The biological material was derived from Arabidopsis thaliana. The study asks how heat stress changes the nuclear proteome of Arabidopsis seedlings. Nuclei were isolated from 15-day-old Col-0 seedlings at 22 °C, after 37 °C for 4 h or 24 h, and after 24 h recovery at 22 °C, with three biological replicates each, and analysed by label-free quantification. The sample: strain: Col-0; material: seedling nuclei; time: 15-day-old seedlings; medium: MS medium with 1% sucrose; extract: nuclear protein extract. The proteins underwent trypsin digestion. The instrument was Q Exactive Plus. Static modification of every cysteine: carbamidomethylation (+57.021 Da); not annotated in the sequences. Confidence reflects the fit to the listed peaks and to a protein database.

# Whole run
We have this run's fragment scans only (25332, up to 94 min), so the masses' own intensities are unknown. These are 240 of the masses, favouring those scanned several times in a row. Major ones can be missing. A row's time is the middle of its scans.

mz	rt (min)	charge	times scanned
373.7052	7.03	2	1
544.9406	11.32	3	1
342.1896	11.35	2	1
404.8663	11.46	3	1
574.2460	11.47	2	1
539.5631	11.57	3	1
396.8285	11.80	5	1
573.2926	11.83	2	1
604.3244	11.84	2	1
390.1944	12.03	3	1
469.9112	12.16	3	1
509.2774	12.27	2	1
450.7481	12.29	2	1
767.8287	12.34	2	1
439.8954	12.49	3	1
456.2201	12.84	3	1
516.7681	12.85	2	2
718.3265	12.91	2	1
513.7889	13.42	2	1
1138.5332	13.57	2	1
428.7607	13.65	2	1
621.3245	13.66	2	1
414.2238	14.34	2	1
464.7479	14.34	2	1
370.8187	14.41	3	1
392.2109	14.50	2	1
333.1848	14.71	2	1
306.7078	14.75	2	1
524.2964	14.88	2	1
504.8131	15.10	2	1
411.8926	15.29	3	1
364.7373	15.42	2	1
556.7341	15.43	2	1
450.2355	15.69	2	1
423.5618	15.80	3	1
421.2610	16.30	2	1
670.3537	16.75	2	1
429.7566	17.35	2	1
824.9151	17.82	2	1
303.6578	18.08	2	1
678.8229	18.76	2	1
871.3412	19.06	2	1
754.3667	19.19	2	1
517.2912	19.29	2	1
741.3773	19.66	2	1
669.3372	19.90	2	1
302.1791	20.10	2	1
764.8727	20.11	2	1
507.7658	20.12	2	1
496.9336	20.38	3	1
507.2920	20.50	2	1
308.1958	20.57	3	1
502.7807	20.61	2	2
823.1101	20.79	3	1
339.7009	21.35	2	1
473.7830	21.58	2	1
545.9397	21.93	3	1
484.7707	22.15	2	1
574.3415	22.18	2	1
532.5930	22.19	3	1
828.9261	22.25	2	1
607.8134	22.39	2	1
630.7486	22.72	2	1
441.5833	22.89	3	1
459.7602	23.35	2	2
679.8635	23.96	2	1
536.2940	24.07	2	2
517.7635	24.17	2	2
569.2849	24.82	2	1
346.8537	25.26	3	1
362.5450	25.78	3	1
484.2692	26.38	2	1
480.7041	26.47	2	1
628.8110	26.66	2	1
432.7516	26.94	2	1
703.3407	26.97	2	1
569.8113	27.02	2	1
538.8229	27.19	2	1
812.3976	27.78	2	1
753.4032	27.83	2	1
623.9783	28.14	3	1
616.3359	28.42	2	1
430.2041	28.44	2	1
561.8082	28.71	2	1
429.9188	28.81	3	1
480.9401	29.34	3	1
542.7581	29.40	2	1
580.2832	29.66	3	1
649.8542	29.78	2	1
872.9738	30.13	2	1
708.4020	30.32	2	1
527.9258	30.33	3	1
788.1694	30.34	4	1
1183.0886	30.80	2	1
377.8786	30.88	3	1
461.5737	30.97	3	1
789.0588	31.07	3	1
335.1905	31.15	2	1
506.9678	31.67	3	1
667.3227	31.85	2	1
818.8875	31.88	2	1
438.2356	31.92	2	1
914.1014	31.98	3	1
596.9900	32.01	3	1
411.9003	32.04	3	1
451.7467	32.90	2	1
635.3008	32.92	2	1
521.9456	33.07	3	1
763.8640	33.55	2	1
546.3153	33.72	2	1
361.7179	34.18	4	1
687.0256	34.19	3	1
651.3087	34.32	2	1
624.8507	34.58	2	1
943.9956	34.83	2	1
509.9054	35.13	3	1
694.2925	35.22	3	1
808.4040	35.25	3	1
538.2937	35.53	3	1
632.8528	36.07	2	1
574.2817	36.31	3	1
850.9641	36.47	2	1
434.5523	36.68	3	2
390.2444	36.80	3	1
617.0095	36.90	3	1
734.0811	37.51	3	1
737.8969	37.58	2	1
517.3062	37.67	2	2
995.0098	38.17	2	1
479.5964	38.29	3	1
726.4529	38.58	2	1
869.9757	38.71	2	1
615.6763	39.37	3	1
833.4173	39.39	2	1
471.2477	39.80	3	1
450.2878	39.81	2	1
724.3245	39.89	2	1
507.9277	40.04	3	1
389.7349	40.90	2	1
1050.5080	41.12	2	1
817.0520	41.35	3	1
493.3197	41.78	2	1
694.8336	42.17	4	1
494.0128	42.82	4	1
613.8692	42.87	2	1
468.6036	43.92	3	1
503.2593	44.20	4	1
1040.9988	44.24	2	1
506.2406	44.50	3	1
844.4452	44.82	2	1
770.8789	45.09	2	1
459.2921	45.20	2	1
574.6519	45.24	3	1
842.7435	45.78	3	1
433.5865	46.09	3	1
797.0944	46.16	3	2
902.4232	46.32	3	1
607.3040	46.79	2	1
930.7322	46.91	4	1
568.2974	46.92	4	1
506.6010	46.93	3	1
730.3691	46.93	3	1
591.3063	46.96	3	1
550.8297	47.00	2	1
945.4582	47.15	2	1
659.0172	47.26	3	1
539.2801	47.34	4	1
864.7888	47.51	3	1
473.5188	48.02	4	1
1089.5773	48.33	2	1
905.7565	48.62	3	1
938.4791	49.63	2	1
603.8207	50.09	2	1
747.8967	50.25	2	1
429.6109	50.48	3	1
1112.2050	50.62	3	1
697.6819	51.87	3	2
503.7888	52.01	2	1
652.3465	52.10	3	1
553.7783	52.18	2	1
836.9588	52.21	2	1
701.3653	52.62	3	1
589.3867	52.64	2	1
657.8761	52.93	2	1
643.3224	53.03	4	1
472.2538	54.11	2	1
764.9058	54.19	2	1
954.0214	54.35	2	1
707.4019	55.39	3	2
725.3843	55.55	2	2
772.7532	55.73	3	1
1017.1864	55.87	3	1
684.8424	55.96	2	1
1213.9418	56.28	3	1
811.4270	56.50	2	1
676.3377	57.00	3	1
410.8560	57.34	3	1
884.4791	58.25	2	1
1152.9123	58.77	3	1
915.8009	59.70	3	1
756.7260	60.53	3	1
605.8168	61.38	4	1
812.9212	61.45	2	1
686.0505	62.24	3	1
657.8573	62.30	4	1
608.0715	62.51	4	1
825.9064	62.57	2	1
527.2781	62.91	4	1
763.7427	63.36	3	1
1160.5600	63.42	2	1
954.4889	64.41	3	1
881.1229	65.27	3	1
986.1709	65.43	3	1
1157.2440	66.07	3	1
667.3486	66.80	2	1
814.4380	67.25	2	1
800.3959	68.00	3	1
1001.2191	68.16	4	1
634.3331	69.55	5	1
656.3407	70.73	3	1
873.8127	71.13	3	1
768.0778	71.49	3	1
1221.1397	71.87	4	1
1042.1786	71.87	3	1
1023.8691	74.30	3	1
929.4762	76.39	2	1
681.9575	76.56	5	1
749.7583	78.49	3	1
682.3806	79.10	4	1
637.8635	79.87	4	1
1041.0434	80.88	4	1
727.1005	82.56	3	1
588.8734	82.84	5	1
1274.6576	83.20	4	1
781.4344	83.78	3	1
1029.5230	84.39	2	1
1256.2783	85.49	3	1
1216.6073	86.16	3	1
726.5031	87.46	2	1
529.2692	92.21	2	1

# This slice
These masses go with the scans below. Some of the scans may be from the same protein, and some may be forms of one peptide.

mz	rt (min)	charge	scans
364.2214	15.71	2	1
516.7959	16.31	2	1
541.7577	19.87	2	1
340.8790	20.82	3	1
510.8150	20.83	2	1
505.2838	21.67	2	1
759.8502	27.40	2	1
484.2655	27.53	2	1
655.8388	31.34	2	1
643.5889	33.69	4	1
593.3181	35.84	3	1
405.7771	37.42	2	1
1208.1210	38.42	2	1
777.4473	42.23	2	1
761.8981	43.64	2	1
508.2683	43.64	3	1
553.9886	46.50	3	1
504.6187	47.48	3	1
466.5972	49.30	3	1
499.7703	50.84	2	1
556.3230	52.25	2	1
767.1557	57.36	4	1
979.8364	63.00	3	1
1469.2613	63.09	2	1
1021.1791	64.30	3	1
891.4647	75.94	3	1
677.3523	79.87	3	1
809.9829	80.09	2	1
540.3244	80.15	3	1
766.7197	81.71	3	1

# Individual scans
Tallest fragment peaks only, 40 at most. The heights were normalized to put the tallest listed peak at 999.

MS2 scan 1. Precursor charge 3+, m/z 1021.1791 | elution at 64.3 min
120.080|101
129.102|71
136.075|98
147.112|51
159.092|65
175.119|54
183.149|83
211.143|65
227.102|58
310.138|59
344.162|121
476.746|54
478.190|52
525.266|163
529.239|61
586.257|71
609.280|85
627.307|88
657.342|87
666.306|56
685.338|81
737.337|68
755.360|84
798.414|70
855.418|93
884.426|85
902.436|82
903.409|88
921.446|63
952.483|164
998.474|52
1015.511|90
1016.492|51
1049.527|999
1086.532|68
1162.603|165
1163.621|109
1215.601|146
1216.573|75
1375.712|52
Fragment matches: 147.11 y1 +K, 855.42 y7, 952.48 y8 +P, 476.75 y8²⁺, 1049.53 y9 +P, 525.27 y9²⁺, 1162.60 y10 +I, 1375.71 y13 +GGV, 627.31 b6, 755.36 b8 +GA, 902.44 b9 +F, 1015.51 b10 +I, 1086.53 b11 +A, 1215.60 b12 +E, 129.10 y1-H2O, 609.28 b6-H2O, 666.31 b7-H2O, 737.34 b8-H2O, 884.43 b9-H2O, 183.15 int IP-CO, 211.14 int IP, 227.10 int PE, 344.16 int PVM(ox), 120.08 immonium F, 136.08 immonium Y
ID: EGPETIGAFIAEPVM(ox)GAGGVIPPPATYFEK 90%
Protein: Gamma-aminobutyrate transaminase POP2, mitochondrial (POP2, Q94CE5)

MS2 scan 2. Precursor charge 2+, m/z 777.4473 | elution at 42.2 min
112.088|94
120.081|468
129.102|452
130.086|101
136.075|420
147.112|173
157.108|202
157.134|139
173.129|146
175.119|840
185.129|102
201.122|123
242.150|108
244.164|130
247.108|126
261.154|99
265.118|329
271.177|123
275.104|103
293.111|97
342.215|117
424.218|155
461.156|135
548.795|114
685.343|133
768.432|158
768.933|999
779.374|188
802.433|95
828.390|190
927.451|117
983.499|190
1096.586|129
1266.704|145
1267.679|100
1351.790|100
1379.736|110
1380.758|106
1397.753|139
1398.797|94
Fragment matches: 175.12 y1 +R, 983.50 b8, 1096.59 b9 +L, 548.80 b9²⁺, 1266.70 b11 +VA, 157.11 y1-H2O, 271.18 y2-NH3, 342.22 y3-NH3, 1380.76 y12-NH3, 768.43 p-H2O²⁺, 768.93 p-NH3²⁺, 157.13 int AI-CO, 173.13 int SL-CO, 185.13 int AI, 201.12 int SL, 112.09 immonium R-NH3, 136.08 immonium Y
ID: RSSLYYVNLVAIR 90%
Protein: Eukaryotic aspartyl protease family protein (MOJ9.20, F4K5B9)

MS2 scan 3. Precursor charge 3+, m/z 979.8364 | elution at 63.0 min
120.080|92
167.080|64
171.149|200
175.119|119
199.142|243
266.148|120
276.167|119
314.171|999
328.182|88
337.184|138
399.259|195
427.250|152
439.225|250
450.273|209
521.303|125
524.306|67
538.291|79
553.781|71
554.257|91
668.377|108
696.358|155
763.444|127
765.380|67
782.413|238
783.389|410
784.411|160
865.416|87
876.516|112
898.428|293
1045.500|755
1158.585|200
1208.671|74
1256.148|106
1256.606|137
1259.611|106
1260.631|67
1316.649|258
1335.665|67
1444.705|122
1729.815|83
Fragment matches: 175.12 y1 +R, 276.17 y2 +T, 439.23 y3 +Y, 538.29 y4 +V, 696.36 y6 +GT, 783.39 y7 +S, 898.43 y8 +D, 1045.50 y9 +F, 1158.59 y10 +I, 1259.61 y11 +T, 1316.65 y12 +G, 1444.71 y14 +GA, 1729.82 y17 +PST, 865.42 y17²⁺, 1256.15 y25²⁺, 199.14 b2 +VV, 314.17 b3 +D, 427.25 b4 +L, 524.31 b5 +P, 763.44 b8 +PAA, 876.52 b9 +I, 1208.67 b12 +AFN, 765.38 y7-H2O, 171.15 a2, 399.26 a4, 266.15 int PPA, 337.18 int PPAA, 450.27 int PPAAI, 521.30 int PPAAIA, 120.08 immonium F
ID: VVDLPPAAIAFNPSTGAGTIFDSGTVYTR 99%
Protein: Eukaryotic aspartyl protease family protein (MOJ9.20, F4K5B9)

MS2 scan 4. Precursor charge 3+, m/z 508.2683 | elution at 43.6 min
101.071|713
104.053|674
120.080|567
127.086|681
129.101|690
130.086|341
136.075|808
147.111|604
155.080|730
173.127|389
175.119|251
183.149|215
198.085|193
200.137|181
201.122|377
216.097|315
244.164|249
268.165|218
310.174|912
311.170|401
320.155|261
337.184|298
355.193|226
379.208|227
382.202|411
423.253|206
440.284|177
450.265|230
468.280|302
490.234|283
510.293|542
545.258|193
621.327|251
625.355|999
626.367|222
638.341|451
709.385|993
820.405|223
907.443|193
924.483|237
Fragment matches: 147.11 y1 +K, 310.17 y2 +Y, 423.25 y3 +I, 510.29 y4 +S, 638.34 y5 +Q, 709.39 y6 +A, 924.48 y8 +SQ, 155.08 b2 +GP, 268.17 b3 +L, 355.19 b4 +S, 468.28 b5 +L, 129.10 y1-H2O, 130.09 y1-NH3, 621.33 y5-NH3, 311.17 y5-NH3²⁺, 820.41 y7-NH3, 907.44 y8-NH3, 337.18 b4-H2O, 450.27 b5-H2O, 127.09 a2, 440.28 a5, 173.13 int LS-CO, 198.09 int SQ-H2O, 201.12 int LS, 216.10 int SQ, 101.07 immonium Q, 104.05 immonium M, 136.08 immonium Y
ID: GPLSLMSQAQSIYK 99%
Protein: Eukaryotic aspartyl protease family protein (MOJ9.20, F4K5B9)

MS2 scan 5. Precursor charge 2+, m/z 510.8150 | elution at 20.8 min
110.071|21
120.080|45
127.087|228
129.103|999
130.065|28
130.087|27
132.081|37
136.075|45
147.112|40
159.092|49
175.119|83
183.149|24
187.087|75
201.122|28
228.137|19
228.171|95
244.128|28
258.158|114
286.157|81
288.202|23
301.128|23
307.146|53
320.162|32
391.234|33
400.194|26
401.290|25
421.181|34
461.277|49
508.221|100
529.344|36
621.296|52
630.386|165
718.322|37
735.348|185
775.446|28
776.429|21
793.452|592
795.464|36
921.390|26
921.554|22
Fragment matches: 175.12 y1 +R, 288.20 y2 +L, 401.29 y3 +L, 529.34 y4 +Q, 630.39 y5 +T, 793.45 y6 +Y, 921.55 y7 +K, 461.28 y7²⁺, 228.17 b2 +VK, 391.23 b3 +Y, 775.45 y6-H2O, 776.43 y6-NH3, 136.08 immonium Y
ID: VKYTQLLR 99%
Protein: Eukaryotic aspartyl protease family protein (MOJ9.20, F4K5B9)

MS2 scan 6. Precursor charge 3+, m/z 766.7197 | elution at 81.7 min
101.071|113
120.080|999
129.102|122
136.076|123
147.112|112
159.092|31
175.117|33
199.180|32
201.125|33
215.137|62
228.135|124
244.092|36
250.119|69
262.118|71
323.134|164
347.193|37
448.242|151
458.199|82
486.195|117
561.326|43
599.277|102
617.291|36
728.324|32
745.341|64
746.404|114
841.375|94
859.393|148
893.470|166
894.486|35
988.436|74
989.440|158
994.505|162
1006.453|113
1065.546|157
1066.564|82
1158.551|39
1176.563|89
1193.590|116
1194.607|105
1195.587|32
Fragment matches: 147.11 y1 +K, 347.19 y3 +AE, 448.24 y4 +T, 561.33 y5 +L, 746.40 y7 +NA, 893.47 y8 +F, 994.51 y9 +T, 1065.55 y10 +A, 745.34 b6, 859.39 b7 +N, 1006.45 b8 +F, 129.10 y1-H2O, 323.13 b3-NH3, 486.20 b4-NH3, 599.28 b5-NH3, 728.32 b6-NH3, 841.38 b7-H2O, 988.44 b8-H2O, 989.44 b8-NH3, 101.07 a1, 215.14 int LT, 228.14 int VQ, 244.09 int EN, 262.12 int NF, 617.29 int PNYLE, 120.08 immonium F, 136.08 immonium Y
ID: QPNYLENFVQATFNALTAEK 99%
Protein: Probable phosphoglucomutase, cytoplasmic 1 (At1g23190, O49299)

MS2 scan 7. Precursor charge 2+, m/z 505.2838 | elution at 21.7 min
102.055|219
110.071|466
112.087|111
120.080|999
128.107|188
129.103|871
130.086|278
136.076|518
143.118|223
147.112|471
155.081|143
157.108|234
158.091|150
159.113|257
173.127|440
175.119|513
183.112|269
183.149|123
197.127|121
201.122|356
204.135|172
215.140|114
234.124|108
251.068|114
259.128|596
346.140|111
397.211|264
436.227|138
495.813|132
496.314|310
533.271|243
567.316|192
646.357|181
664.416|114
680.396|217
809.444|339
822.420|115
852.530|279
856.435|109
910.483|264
Fragment matches: 147.11 y1 +K, 397.21 y3 +SY, 567.32 y5 +AV, 680.40 y6 +L, 809.44 y7 +E, 910.48 y8 +T, 201.12 b2 +VT, 129.10 y1-H2O, 130.09 y1-NH3, 183.11 b2-H2O, 173.13 a2, 102.06 immonium E, 136.08 immonium Y
ID: VTELAVSYK 99%
Protein: Glutathione S-transferase U17 (GSTU17, Q9FUS8)

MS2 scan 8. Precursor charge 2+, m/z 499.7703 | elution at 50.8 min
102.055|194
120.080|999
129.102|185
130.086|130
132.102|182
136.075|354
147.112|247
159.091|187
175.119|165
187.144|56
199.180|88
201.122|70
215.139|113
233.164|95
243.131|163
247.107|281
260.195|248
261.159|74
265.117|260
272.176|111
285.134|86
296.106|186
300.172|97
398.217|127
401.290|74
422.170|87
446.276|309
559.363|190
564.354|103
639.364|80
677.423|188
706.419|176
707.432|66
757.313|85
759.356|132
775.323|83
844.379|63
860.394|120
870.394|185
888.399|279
Fragment matches: 147.11 y1 +K, 260.20 y2 +L, 446.28 y3 +W, 559.36 y4 +L, 706.42 y5 +F, 129.10 y1-H2O, 130.09 y1-NH3, 422.17 b3-H2O, 102.06 a1, 265.12 a2, 233.16 int FL-CO, 261.16 int FL, 120.08 immonium F, 136.08 immonium Y, 159.09 immonium W
ID: EYFLWLK 99%
Protein: Uncharacterized protein At2g39795, mitochondrial (At2g39795, Q8W487)

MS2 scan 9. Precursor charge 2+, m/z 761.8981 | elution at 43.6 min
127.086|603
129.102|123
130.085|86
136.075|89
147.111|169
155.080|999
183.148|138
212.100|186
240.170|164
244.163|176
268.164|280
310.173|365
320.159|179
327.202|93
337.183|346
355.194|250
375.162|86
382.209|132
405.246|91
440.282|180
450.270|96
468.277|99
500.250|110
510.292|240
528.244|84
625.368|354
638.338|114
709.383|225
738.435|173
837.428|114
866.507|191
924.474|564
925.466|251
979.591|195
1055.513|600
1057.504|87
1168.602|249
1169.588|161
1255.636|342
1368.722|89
The same neutral mass as scan 4, in a different charge state and at about the same time. Recurring here: that scan's b4, b5, y1, y2, y4, y5, y6 and y8.
Fragment matches: 147.11 y1 +K, 310.17 y2 +Y, 510.29 y4 +SI, 638.34 y5 +Q, 709.38 y6 +A, 837.43 y7 +Q, 924.47 y8 +S, 1055.51 y9 +M, 1168.60 y10 +L, 1255.64 y11 +S, 1368.72 y12 +L, 155.08 b2 +GP, 268.16 b3 +L, 355.19 b4 +S, 468.28 b5 +L, 129.10 y1-H2O, 130.09 y1-NH3, 405.25 y3-H2O, 337.18 b4-H2O, 450.27 b5-H2O, 127.09 a2, 240.17 a3, 327.20 a4, 440.28 a5, 136.08 immonium Y
ID: GPLSLMSQAQSIYK 99%
Protein: Eukaryotic aspartyl protease family protein (MOJ9.20, F4K5B9)
Another precursor seems to contribute: LGPNYLQLPVNAPK/2 at m/z 762.43, with 244.16 y2, 382.21 b4, 625.37 y6, 866.51 y8, 979.59 y9

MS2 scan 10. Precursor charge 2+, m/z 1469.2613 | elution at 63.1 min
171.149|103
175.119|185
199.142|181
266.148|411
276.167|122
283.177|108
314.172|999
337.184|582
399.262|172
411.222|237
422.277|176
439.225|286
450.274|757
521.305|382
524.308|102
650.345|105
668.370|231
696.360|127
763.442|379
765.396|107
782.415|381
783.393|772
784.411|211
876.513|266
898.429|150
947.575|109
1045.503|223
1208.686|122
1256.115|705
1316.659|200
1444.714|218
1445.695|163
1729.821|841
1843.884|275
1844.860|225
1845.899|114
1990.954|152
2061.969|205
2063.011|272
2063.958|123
The same neutral mass as scan 3, at another charge and at about the same time. Recurring here: scan 3's y3, y6, y7, y8, y9, y12, y14 and y17.
Fragment matches: 175.12 y1 +R, 276.17 y2 +T, 439.23 y3 +Y, 696.36 y6 +GTV, 783.39 y7 +S, 898.43 y8 +D, 1045.50 y9 +F, 1316.66 y12 +GTI, 1444.71 y14 +GA, 1729.82 y17 +PST, 1843.88 y18 +N, 1990.95 y19 +F, 2061.97 y20 +A, 1256.12 y25²⁺, 199.14 b2 +VV, 314.17 b3 +D, 524.31 b5 +LP, 763.44 b8 +PAA, 876.51 b9 +I, 947.58 b10 +A, 1208.69 b12 +FN, 765.40 y7-H2O, 171.15 a2, 266.15 int PPA, 337.18 int PPAA, 450.27 int PPAAI, 521.31 int PPAAIA
ID: VVDLPPAAIAFNPSTGAGTIFDSGTVYTR 99%
Protein: Eukaryotic aspartyl protease family protein (MOJ9.20, F4K5B9)

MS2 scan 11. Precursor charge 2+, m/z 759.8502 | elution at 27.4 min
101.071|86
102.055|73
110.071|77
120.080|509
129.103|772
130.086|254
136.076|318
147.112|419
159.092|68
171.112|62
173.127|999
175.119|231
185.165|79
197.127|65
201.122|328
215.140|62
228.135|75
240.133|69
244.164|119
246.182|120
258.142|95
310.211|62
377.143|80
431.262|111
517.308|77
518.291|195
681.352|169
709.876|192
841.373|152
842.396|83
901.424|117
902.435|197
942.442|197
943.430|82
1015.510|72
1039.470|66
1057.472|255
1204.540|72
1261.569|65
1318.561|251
Fragment matches: 147.11 y1 +K, 246.18 y2 +V, 431.26 y4 +GQ, 518.29 y5 +S, 681.35 y6 +Y, 841.37 y7 +C, 942.44 y8 +T, 1057.47 y9 +D, 1204.54 y10 +F, 1261.57 y11 +G, 1318.56 y12 +G, 201.12 b2 +SL, 258.14 b3 +G, 129.10 y1-H2O, 130.09 y1-NH3, 1039.47 y9-H2O, 240.13 b3-H2O, 173.13 a2, 171.11 int LG, 228.14 int QV, 377.14 int GGFD, 101.07 immonium Q, 120.08 immonium F, 136.08 immonium Y
ID: SLGGFDTCYSGQVK 99%
Protein: Eukaryotic aspartyl protease family protein (MOJ9.20, F4K5B9)

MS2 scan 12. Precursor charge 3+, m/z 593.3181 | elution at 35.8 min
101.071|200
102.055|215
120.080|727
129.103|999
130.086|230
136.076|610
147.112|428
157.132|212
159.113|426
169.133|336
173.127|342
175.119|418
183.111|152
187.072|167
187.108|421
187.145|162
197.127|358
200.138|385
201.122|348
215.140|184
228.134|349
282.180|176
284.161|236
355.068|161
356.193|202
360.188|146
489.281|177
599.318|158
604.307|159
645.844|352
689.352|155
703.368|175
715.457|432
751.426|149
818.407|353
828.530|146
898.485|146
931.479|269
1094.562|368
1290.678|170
Fragment matches: 147.11 y1 +K, 489.28 y4 +EGR, 604.31 y5 +D, 703.37 y6 +V, 818.41 y7 +D, 931.48 y8 +I, 1094.56 y9 +Y, 1290.68 y11 +PV, 645.84 y11²⁺, 689.35 y12²⁺ +S, 187.11 b2 +VS, 129.10 y1-H2O, 130.09 y1-NH3, 282.18 b3-H2O, 159.11 a2, 284.16 int SPV, 102.06 immonium E, 136.08 immonium Y
ID: VSLTSPVYIDVDEGRK 99%
Protein: DEAD-box ATP-dependent RNA helicase 27 (RH27, Q9SB89)

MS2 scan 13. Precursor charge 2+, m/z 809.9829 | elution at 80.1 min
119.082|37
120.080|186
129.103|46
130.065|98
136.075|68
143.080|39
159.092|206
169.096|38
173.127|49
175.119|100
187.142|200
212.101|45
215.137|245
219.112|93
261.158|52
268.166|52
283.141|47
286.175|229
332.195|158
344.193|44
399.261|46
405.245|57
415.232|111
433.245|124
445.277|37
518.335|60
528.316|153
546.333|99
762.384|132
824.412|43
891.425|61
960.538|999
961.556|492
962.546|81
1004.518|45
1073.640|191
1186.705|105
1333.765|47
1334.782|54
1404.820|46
Fragment matches: 175.12 y1 +R, 960.54 y8, 1073.64 y9 +I, 1186.71 y10 +L, 1333.77 y11 +F, 1404.82 y12 +A, 215.14 b2 +TL, 286.18 b3 +A, 433.25 b4 +F, 546.33 b5 +L, 268.17 b3-H2O, 415.23 b4-H2O, 528.32 b5-H2O, 187.14 a2, 405.25 a4, 518.34 a5, 169.10 int PA, 219.11 int AF, 261.16 int FL, 332.20 int LAF, 445.28 int LAFL, 120.08 immonium F, 136.08 immonium Y
ID: TLAFLIPAVELLYR 90%
Protein: DEAD-box ATP-dependent RNA helicase 27 (RH27, Q9SB89)

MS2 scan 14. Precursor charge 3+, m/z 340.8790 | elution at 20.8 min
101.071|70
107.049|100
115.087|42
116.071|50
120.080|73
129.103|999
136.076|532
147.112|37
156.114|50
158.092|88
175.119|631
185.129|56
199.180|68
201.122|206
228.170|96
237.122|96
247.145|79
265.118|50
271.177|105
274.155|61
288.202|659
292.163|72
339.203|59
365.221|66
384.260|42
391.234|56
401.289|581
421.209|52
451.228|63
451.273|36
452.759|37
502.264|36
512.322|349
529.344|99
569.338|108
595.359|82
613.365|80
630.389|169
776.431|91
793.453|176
The same neutral mass as scan 5, in a different charge state and at about the same time. Shared peaks include that scan's b2, b3, y1, y2, y3, y4, y5 and y6.
Fragment matches: 175.12 y1 +R, 288.20 y2 +L, 401.29 y3 +L, 529.34 y4 +Q, 630.39 y5 +T, 793.45 y6 +Y, 228.17 b2 +VK, 391.23 b3 +Y, 158.09 y1-NH3, 271.18 y2-NH3, 384.26 y3-NH3, 512.32 y4-NH3, 613.37 y5-NH3, 776.43 y6-NH3, 452.76 y7-NH3²⁺, 237.12 int YT-CO, 265.12 int YT, 292.16 int KY, 101.07 immonium Q, 136.08 immonium Y
ID: VKYTQLLR 99%
Protein: Eukaryotic aspartyl protease family protein (MOJ9.20, F4K5B9)

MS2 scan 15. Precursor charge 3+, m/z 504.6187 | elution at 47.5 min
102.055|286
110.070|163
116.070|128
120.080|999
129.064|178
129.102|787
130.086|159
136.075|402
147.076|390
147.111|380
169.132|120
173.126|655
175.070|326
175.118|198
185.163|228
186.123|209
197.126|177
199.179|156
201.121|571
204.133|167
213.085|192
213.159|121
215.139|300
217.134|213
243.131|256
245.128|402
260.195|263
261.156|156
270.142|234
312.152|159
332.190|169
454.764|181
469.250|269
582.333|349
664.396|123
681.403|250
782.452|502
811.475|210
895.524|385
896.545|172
Fragment matches: 147.11 y1 +K, 204.13 y2 +G, 261.16 y3 +G, 332.19 y4 +A, 469.25 y5 +H, 582.33 y6 +L, 681.40 y7 +V, 782.45 y8 +T, 895.52 y9 +L, 175.07 b2 +SS, 129.10 y1-H2O, 130.09 y1-NH3, 186.12 y2-H2O, 270.14 b3-H2O, 147.08 a2, 102.06 immonium E, 110.07 immonium H
ID: SSLETVLTVLHAGGK 99%
Protein: DNA gyrase subunit B, mitochondrial (GYRBM, Q94BZ7) (or a close relative)

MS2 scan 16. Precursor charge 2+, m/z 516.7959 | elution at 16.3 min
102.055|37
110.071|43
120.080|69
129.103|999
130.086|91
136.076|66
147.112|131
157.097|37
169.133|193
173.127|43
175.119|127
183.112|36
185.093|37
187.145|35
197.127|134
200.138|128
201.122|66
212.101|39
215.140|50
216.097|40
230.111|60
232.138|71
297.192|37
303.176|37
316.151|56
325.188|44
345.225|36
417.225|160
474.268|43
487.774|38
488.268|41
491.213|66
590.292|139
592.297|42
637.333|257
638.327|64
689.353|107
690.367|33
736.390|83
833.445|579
Fragment matches: 175.12 y1 +R, 345.23 y3 +AV, 474.27 y4 +E, 637.33 y5 +Y, 736.39 y6 +V, 833.45 y7 +P, 417.23 y7²⁺, 200.14 b2 +AK, 297.19 b3 +P, 183.11 b2-NH3, 102.06 immonium E, 136.08 immonium Y
ID: AKPVYEAVR 99%
Protein: Eukaryotic aspartyl protease family protein (MOJ9.20, F4K5B9)

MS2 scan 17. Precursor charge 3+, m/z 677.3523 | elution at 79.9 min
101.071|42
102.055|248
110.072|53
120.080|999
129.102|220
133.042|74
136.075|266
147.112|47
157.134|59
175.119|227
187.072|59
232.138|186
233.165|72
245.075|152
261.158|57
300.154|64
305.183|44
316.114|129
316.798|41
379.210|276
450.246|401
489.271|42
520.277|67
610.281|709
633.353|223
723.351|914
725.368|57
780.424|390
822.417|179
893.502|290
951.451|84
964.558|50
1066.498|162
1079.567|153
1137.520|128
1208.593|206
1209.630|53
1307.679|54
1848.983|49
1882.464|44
Fragment matches: 175.12 y1 +R, 232.14 y2 +G, 379.21 y3 +F, 450.25 y4 +A, 610.28 y5 +C, 723.35 y6 +I, 822.42 y7 +V, 951.45 y8 +E, 1066.50 y9 +D, 1137.52 y10 +A, 520.28 b4, 633.35 b5 +L, 780.42 b6 +F, 893.50 b7 +I, 964.56 b8 +A, 1079.57 b9 +D, 1208.59 b10 +E, 1307.68 b11 +V, 187.07 int AD, 233.17 int LF-CO, 245.08 int DE, 261.16 int LF, 300.15 int IAD, 316.11 int ADE, 489.27 int DILF, 102.06 immonium E, 120.08 immonium F, 133.04 immonium C(cam), 136.08 immonium Y
ID: KYDILFIADEVICAFGR 99%
Protein: Gamma-aminobutyrate transaminase POP2, mitochondrial (POP2, Q94CE5)

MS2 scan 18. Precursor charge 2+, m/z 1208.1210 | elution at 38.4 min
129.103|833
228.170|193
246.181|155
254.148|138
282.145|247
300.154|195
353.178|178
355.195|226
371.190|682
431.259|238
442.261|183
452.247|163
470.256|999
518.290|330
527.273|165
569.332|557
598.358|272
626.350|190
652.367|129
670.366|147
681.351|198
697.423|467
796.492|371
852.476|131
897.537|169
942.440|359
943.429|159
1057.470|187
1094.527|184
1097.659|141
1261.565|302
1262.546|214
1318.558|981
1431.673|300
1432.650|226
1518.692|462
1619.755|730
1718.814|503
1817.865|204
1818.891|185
Against scan 11, the neutral mass is about 896.54 Da heavier. The peaks in common include scan 11's y2, y4, y5, y6, y8, y9, y11 and y12. Shifted by that mass: scan 11's b2 to 1097.66 (b11 here).
Fragment matches: 246.18 y2 +VK, 431.26 y4 +GQ, 518.29 y5 +S, 681.35 y6 +Y, 942.44 y8 +TC, 1057.47 y9 +D, 1261.57 y11 +GF, 1318.56 y12 +G, 1431.67 y13 +L, 1518.69 y14 +S, 1619.76 y15 +T, 1718.81 y16 +V, 1817.87 y17 +V, 1094.53 y21²⁺, 228.17 b2 +VK, 598.36 b6, 697.42 b7 +V, 796.49 b8 +V, 897.54 b9 +T, 1097.66 b11 +SL, 129.10 y1-H2O, 569.33 b12-NH3²⁺, 282.15 int PTT-H2O, 300.15 int PTT, 371.19 int PTTA
ID: VKPTTAVVTSLGGFDTCYSGQVK 99%
Protein: Eukaryotic aspartyl protease family protein (MOJ9.20, F4K5B9)

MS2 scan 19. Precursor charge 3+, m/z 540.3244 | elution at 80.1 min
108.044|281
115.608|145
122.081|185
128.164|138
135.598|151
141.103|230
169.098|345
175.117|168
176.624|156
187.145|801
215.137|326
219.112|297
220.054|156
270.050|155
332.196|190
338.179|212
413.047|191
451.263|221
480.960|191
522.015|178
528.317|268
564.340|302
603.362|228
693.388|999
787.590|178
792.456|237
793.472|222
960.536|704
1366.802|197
The same neutral mass as scan 13, at another charge and at about the same time. Shared peaks include that scan's b2, y1 and y8.
Fragment matches: 175.12 y1 +R, 338.18 y2 +Y, 451.26 y3 +L, 564.34 y4 +L, 693.39 y5 +E, 792.46 y6 +V, 960.54 y8 +PA, 215.14 b2 +TL, 528.32 b5-H2O, 187.15 a2, 219.11 int AF, 332.20 int LAF
ID: TLAFLIPAVELLYR 99%
Protein: DEAD-box ATP-dependent RNA helicase 27 (RH27, Q9SB89)

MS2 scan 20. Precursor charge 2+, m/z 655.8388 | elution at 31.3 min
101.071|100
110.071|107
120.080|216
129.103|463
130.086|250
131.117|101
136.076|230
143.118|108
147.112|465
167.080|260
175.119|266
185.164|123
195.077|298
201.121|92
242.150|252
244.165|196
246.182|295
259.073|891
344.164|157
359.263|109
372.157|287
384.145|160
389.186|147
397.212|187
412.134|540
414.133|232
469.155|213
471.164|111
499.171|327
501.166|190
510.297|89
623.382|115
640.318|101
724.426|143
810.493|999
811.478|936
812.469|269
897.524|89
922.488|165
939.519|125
Fragment matches: 147.11 y1 +K, 246.18 y2 +V, 359.26 y3 +I, 623.38 y5 +TY, 724.43 y6 +T, 939.52 y8 +QS, 259.07 b2 +(pyro)-QM(ox), 372.16 b3 +L, 129.10 y1-H2O, 130.09 y1-NH3, 922.49 y8-NH3, 195.08 b2-CH4SO, 344.16 a3, 389.19 int M(ox)LQ, 101.07 immonium Q, 136.08 immonium Y
ID: (pyro)-QM(ox)LQSTTYIVK 99%
Protein: Eukaryotic aspartyl protease family protein (MOJ9.20, F4K5B9)

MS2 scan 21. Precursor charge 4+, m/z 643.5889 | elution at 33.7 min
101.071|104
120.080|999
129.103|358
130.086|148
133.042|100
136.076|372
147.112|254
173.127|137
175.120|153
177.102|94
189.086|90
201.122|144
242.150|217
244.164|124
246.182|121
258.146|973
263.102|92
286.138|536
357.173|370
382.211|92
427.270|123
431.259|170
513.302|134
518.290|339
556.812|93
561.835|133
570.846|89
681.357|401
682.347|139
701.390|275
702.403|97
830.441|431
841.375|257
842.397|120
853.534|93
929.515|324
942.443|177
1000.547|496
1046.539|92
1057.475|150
Relative to scan 18, the neutral mass is about 156.10 Da heavier. Recurring here: scan 18's y2, y4, y5, y6, y8 and y9. Moved by the same mass: that scan's b7 to 853.53 (b8 here).
Fragment matches: 147.11 y1 +K, 246.18 y2 +V, 431.26 y4 +GQ, 518.29 y5 +S, 681.36 y6 +Y, 841.38 y7 +C, 942.44 y8 +T, 1057.48 y9 +D, 853.53 b8, 427.27 b8²⁺, 570.85 b11²⁺ +VTS, 129.10 y1-H2O, 130.09 y1-NH3, 120.08 b2-NH3²⁺, 561.84 b11-H2O²⁺, 258.15 int SLG, 101.07 immonium Q, 133.04 immonium C(cam), 136.08 immonium Y
ID: RVKPTTAVVTSLGGFDTCYSGQVK 90%
Protein: Eukaryotic aspartyl protease family protein (MOJ9.20, F4K5B9)

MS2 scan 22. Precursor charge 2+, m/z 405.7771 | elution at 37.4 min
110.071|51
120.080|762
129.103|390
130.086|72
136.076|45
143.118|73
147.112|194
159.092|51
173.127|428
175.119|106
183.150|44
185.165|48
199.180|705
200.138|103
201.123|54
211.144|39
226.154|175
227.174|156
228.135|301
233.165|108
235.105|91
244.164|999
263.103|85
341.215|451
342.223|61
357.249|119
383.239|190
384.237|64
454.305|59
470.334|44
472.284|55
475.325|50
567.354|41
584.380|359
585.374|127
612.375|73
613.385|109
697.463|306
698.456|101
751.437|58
Fragment matches: 147.11 y1 +K, 244.16 y2 +P, 357.25 y3 +L, 470.33 y4 +L, 584.38 y5 +N, 697.46 y6 +L, 227.17 b2 +IL, 341.22 b3 +N, 454.31 b4 +L, 129.10 y1-H2O, 130.09 y1-NH3, 226.15 y2-H2O, 567.35 y5-NH3, 199.18 a2, 183.15 int LP-CO, 200.14 int LN-CO, 211.14 int LP, 228.14 int LN
ID: ILNLLPK 99%
Protein: DEAD-box ATP-dependent RNA helicase 27 (RH27, Q9SB89)

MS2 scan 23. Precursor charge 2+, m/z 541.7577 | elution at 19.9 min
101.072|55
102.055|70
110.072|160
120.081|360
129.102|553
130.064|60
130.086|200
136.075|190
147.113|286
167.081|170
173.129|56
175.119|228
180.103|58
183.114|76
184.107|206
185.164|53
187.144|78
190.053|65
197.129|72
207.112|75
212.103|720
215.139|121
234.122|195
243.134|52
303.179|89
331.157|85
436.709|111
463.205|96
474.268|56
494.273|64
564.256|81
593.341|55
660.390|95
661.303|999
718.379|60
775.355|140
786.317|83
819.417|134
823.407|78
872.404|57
Fragment matches: 175.12 y1 +R, 303.18 y3 +GA, 463.21 y4 +C, 564.26 y5 +T, 661.30 y6 +P, 331.16 y6²⁺, 775.36 y7 +N, 872.40 y8 +P, 436.71 y8²⁺, 183.11 a2, 101.07 immonium Q
ID: (pyro)-QVPNPTCGAR 99%
Protein: Eukaryotic aspartyl protease family protein (MOJ9.20, F4K5B9)

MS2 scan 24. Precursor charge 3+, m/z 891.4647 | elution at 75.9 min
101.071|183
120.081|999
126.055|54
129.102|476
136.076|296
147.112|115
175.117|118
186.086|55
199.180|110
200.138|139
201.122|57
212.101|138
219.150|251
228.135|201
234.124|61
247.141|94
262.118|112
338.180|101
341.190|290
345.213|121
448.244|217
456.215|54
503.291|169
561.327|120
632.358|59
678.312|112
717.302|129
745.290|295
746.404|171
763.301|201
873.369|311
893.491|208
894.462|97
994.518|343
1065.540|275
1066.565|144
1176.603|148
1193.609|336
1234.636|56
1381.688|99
Relative to scan 6, the neutral mass is about 374.24 Da heavier. Shared peaks include that scan's y1, y4, y5, y7, y9 and y10.
Fragment matches: 147.11 y1 +K, 448.24 y4 +TAE, 561.33 y5 +L, 632.36 y6 +A, 746.40 y7 +N, 994.52 y9 +TF, 1065.54 y10 +A, 1193.61 y11 +Q, 247.14 b2 +VF, 503.29 b4 +KQ, 129.10 y1-H2O, 1176.60 y11-NH3, 219.15 a2, 186.09 int NA, 200.14 int VQ-CO, 212.10 int PN, 228.14 int VQ, 234.12 int NF-CO, 262.12 int NF, 101.07 immonium Q, 120.08 immonium F, 136.08 immonium Y
ID: VFKQPNYLENFVQATFNALTAEK 90%
Protein: Probable phosphoglucomutase, cytoplasmic 1 (At1g23190, O49299)

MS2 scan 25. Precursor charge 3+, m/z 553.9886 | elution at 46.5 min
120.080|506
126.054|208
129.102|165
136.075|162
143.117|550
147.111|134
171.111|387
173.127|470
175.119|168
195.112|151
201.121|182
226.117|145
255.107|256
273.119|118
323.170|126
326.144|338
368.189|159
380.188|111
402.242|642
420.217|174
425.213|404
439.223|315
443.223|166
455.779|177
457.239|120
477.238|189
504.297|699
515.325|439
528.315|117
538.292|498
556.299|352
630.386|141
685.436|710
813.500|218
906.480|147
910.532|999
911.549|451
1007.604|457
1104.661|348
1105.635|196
Fragment matches: 175.12 y1 +R, 402.24 y4 +GLG, 515.33 y5 +L, 685.44 y7 +GL, 813.50 y8 +Q, 910.53 y9 +P, 455.78 y9²⁺, 1007.60 y10 +P, 504.30 y10²⁺, 1104.66 y11 +P, 171.11 b2 +VA, 443.22 b6, 556.30 b7 +I, 425.21 b6-H2O, 538.29 b7-H2O, 143.12 a2, 528.32 a7, 195.11 int PP, 226.12 int PQ, 273.12 int GGGT, 323.17 int PPQ
ID: VAGGGTIPPPQGLLGLGR 99%
Protein: Eukaryotic aspartyl protease family protein (MOJ9.20, F4K5B9)

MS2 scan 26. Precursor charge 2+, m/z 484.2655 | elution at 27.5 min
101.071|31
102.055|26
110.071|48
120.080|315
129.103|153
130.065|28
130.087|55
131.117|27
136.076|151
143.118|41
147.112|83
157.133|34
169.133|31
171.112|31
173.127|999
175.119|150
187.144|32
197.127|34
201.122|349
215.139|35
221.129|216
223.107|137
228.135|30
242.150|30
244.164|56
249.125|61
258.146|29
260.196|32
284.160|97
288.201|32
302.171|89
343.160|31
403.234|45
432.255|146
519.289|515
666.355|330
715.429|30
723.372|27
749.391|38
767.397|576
Fragment matches: 175.12 y1 +R, 288.20 y2 +L, 432.26 y4 +GS, 519.29 y5 +S, 666.36 y6 +F, 767.40 y7 +T, 201.12 b2 +SL, 302.17 b3 +T, 749.39 y7-H2O, 284.16 b3-H2O, 173.13 a2, 187.14 int LT-CO, 197.13 int LT-H2O, 215.14 int LT, 221.13 int TF-CO, 249.13 int TF, 258.15 int GSL, 120.08 immonium F
ID: SLTFSGSLR 99%
Protein: Eukaryotic aspartyl protease family protein (MOJ9.20, F4K5B9)

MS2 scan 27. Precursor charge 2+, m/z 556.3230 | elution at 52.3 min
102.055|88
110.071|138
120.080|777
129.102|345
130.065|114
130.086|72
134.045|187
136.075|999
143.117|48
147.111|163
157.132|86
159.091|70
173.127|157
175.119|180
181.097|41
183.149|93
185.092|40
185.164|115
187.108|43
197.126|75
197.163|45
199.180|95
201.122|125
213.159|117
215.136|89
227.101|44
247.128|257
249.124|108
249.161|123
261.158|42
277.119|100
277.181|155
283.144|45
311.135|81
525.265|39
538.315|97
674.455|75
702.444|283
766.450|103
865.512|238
Fragment matches: 134.05 y1 +D, 247.13 y2 +L, 702.44 b6, 865.51 b7 +Y, 173.13 int VT-CO, 185.16 int IV-CO, 201.12 int VT, 213.16 int IV, 261.16 int LF, 120.08 immonium F, 136.08 immonium Y
ID: KIVTLFYLD 90%
Protein: Cysteine sulfinate desulfinase/cysteine desulfurase and related enzymes (At2g43945, F4IT21)

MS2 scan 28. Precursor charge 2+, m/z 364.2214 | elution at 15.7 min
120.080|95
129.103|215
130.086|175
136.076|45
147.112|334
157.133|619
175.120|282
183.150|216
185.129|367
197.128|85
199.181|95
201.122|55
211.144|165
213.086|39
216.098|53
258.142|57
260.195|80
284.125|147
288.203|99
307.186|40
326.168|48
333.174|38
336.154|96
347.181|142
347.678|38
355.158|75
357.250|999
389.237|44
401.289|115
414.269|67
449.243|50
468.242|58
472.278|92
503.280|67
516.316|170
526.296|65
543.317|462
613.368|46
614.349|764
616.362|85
Fragment matches: 147.11 y1 +K, 260.20 y2 +I, 357.25 y3 +P, 472.28 y4 +D, 543.32 y5 +A, 614.35 y6 +A, 185.13 b2 +LA, 468.24 b5 +ADP, 129.10 y1-H2O, 130.09 y1-NH3, 526.30 y5-NH3, 157.13 a2, 183.15 int PI-CO, 211.14 int PI, 213.09 int DP, 284.13 int ADP, 326.17 int DPI, 355.16 int AADP
ID: LAADPIK 99%
Protein: Eukaryotic aspartyl protease family protein (MOJ9.20, F4K5B9)

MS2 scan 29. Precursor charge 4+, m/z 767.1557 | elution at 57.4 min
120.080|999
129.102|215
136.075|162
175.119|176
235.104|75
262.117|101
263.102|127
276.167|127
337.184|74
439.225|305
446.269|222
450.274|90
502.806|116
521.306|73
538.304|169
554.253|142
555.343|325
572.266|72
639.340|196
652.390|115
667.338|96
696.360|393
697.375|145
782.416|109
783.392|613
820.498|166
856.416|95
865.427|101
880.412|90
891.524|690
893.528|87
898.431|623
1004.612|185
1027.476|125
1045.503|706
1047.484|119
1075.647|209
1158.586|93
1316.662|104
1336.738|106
Relative to scan 10, this peptide measures about 128.09 Da heavier. Recurring here: scan 10's y1, y2, y3, y6, y7, y8, y9 and y12. Moved by the same mass: scan 10's b5 to 652.39 (b6 here), b8 to 891.52 (b9 here), b9 to 1004.61 (b10 here), b10 to 1075.65 (b11 here).
Fragment matches: 175.12 y1 +R, 276.17 y2 +T, 439.23 y3 +Y, 538.30 y4 +V, 639.34 y5 +T, 696.36 y6 +G, 783.39 y7 +S, 898.43 y8 +D, 1045.50 y9 +F, 1158.59 y10 +I, 1316.66 y12 +GT, 865.43 y17²⁺, 555.34 b5, 652.39 b6 +P, 820.50 b8 +PA, 891.52 b9 +A, 446.27 b9²⁺, 1004.61 b10 +I, 502.81 b10²⁺, 1075.65 b11 +A, 1336.74 b13 +FN, 880.41 y8-H2O, 1027.48 y9-H2O, 856.42 y17-H2O²⁺, 262.12 int FN, 263.10 int FD, 337.18 int PPAA, 521.31 int PPAAIA, 120.08 immonium F, 136.08 immonium Y
ID: KVVDLPPAAIAFNPSTGAGTIFDSGTVYTR 99%
Protein: Eukaryotic aspartyl protease family protein (MOJ9.20, F4K5B9)

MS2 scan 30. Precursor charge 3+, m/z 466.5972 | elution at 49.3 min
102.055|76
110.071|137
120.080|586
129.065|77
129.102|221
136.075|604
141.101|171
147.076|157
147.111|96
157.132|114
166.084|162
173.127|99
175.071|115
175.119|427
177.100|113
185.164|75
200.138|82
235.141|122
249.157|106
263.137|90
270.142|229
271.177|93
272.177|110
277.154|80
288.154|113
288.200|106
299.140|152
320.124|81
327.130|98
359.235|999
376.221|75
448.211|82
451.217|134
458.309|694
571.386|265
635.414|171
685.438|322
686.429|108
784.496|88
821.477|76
Fragment matches: 175.12 y1 +R, 288.20 y2 +I, 359.24 y3 +A, 458.31 y4 +V, 571.39 y5 +L, 685.44 y6 +N, 784.50 y7 +V, 175.07 b2 +SS, 288.15 b3 +L, 451.22 b4 +Y, 271.18 y2-NH3, 270.14 b3-H2O, 147.08 a2, 235.14 int YV-CO, 249.16 int LY-CO, 263.14 int YV, 277.15 int LY, 299.14 int YY-CO, 327.13 int YY, 136.08 immonium Y
ID: SSLYYVNLVAIR 99%
Protein: Eukaryotic aspartyl protease family protein (MOJ9.20, F4K5B9)

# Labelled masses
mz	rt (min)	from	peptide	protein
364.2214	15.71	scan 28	LAADPIK	MOJ9.20
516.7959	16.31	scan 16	AKPVYEAVR	MOJ9.20
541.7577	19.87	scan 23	(pyro)-QVPNPTCGAR	MOJ9.20
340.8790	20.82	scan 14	VKYTQLLR	MOJ9.20
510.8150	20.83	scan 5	VKYTQLLR	MOJ9.20
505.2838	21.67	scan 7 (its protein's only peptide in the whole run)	VTELAVSYK	GSTU17 (rests on one peptide)
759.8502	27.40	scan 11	SLGGFDTCYSGQVK	MOJ9.20
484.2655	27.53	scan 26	SLTFSGSLR	MOJ9.20
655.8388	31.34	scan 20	(pyro)-QM(ox)LQSTTYIVK	MOJ9.20
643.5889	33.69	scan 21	RVKPTTAVVTSLGGFDTCYSGQVK	MOJ9.20
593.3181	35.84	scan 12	VSLTSPVYIDVDEGRK	RH27
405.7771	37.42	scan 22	ILNLLPK	RH27
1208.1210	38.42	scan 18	VKPTTAVVTSLGGFDTCYSGQVK	MOJ9.20
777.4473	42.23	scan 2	RSSLYYVNLVAIR	MOJ9.20
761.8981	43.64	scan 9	GPLSLMSQAQSIYK	MOJ9.20
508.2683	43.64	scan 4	GPLSLMSQAQSIYK	MOJ9.20
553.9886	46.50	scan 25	VAGGGTIPPPQGLLGLGR	MOJ9.20
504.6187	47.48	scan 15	SSLETVLTVLHAGGK	GYRBM (or a close relative)
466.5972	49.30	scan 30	SSLYYVNLVAIR	MOJ9.20
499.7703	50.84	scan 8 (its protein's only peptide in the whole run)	EYFLWLK	At2g39795 (rests on one peptide)
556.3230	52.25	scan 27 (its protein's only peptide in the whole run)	KIVTLFYLD	Cysteine sulfinate desulfinase/cysteine desulfurase and related enzymes (F4IT21) (rests on one peptide)
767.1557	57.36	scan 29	KVVDLPPAAIAFNPSTGAGTIFDSGTVYTR	MOJ9.20
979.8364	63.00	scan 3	VVDLPPAAIAFNPSTGAGTIFDSGTVYTR	MOJ9.20
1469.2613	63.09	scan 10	VVDLPPAAIAFNPSTGAGTIFDSGTVYTR	MOJ9.20
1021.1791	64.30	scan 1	EGPETIGAFIAEPVM(ox)GAGGVIPPPATYFEK	POP2
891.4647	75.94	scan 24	VFKQPNYLENFVQATFNALTAEK	At1g23190
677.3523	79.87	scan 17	KYDILFIADEVICAFGR	POP2
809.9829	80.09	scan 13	TLAFLIPAVELLYR	RH27
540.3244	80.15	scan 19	TLAFLIPAVELLYR	RH27
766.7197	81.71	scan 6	QPNYLENFVQATFNALTAEK	At1g23190

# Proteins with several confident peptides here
- Scans 1 and 17: 2 peptides of Gamma-aminobutyrate transaminase POP2, mitochondrial (POP2, Q94CE5). These scans cover residues 254-283 and 290-306 of its 504 residues.
- Scans 2, 3, 4, 5, 9, 10, 11, 14, 16, 18, 20, 21, 23, 25, 26, 28, 29 and 30: 15 peptides of Eukaryotic aspartyl protease family protein (MOJ9.20, F4K5B9). These scans cover residues 108-118, 175-184, 208-214, 224-255, 267-275, 285-292, 296-308, 312-341, 343-351 and 357-380 of its 455 residues.
- Scans 6 and 24: 2 peptides of Probable phosphoglucomutase, cytoplasmic 1 (At1g23190, O49299). These scans cover residues 29-51 of its 583 residues.
- Scans 12, 13, 19 and 22: 3 peptides of DEAD-box ATP-dependent RNA helicase 27 (RH27, Q9SB89). These scans cover residues 205-218, 325-331 and 352-367 of its 633 residues.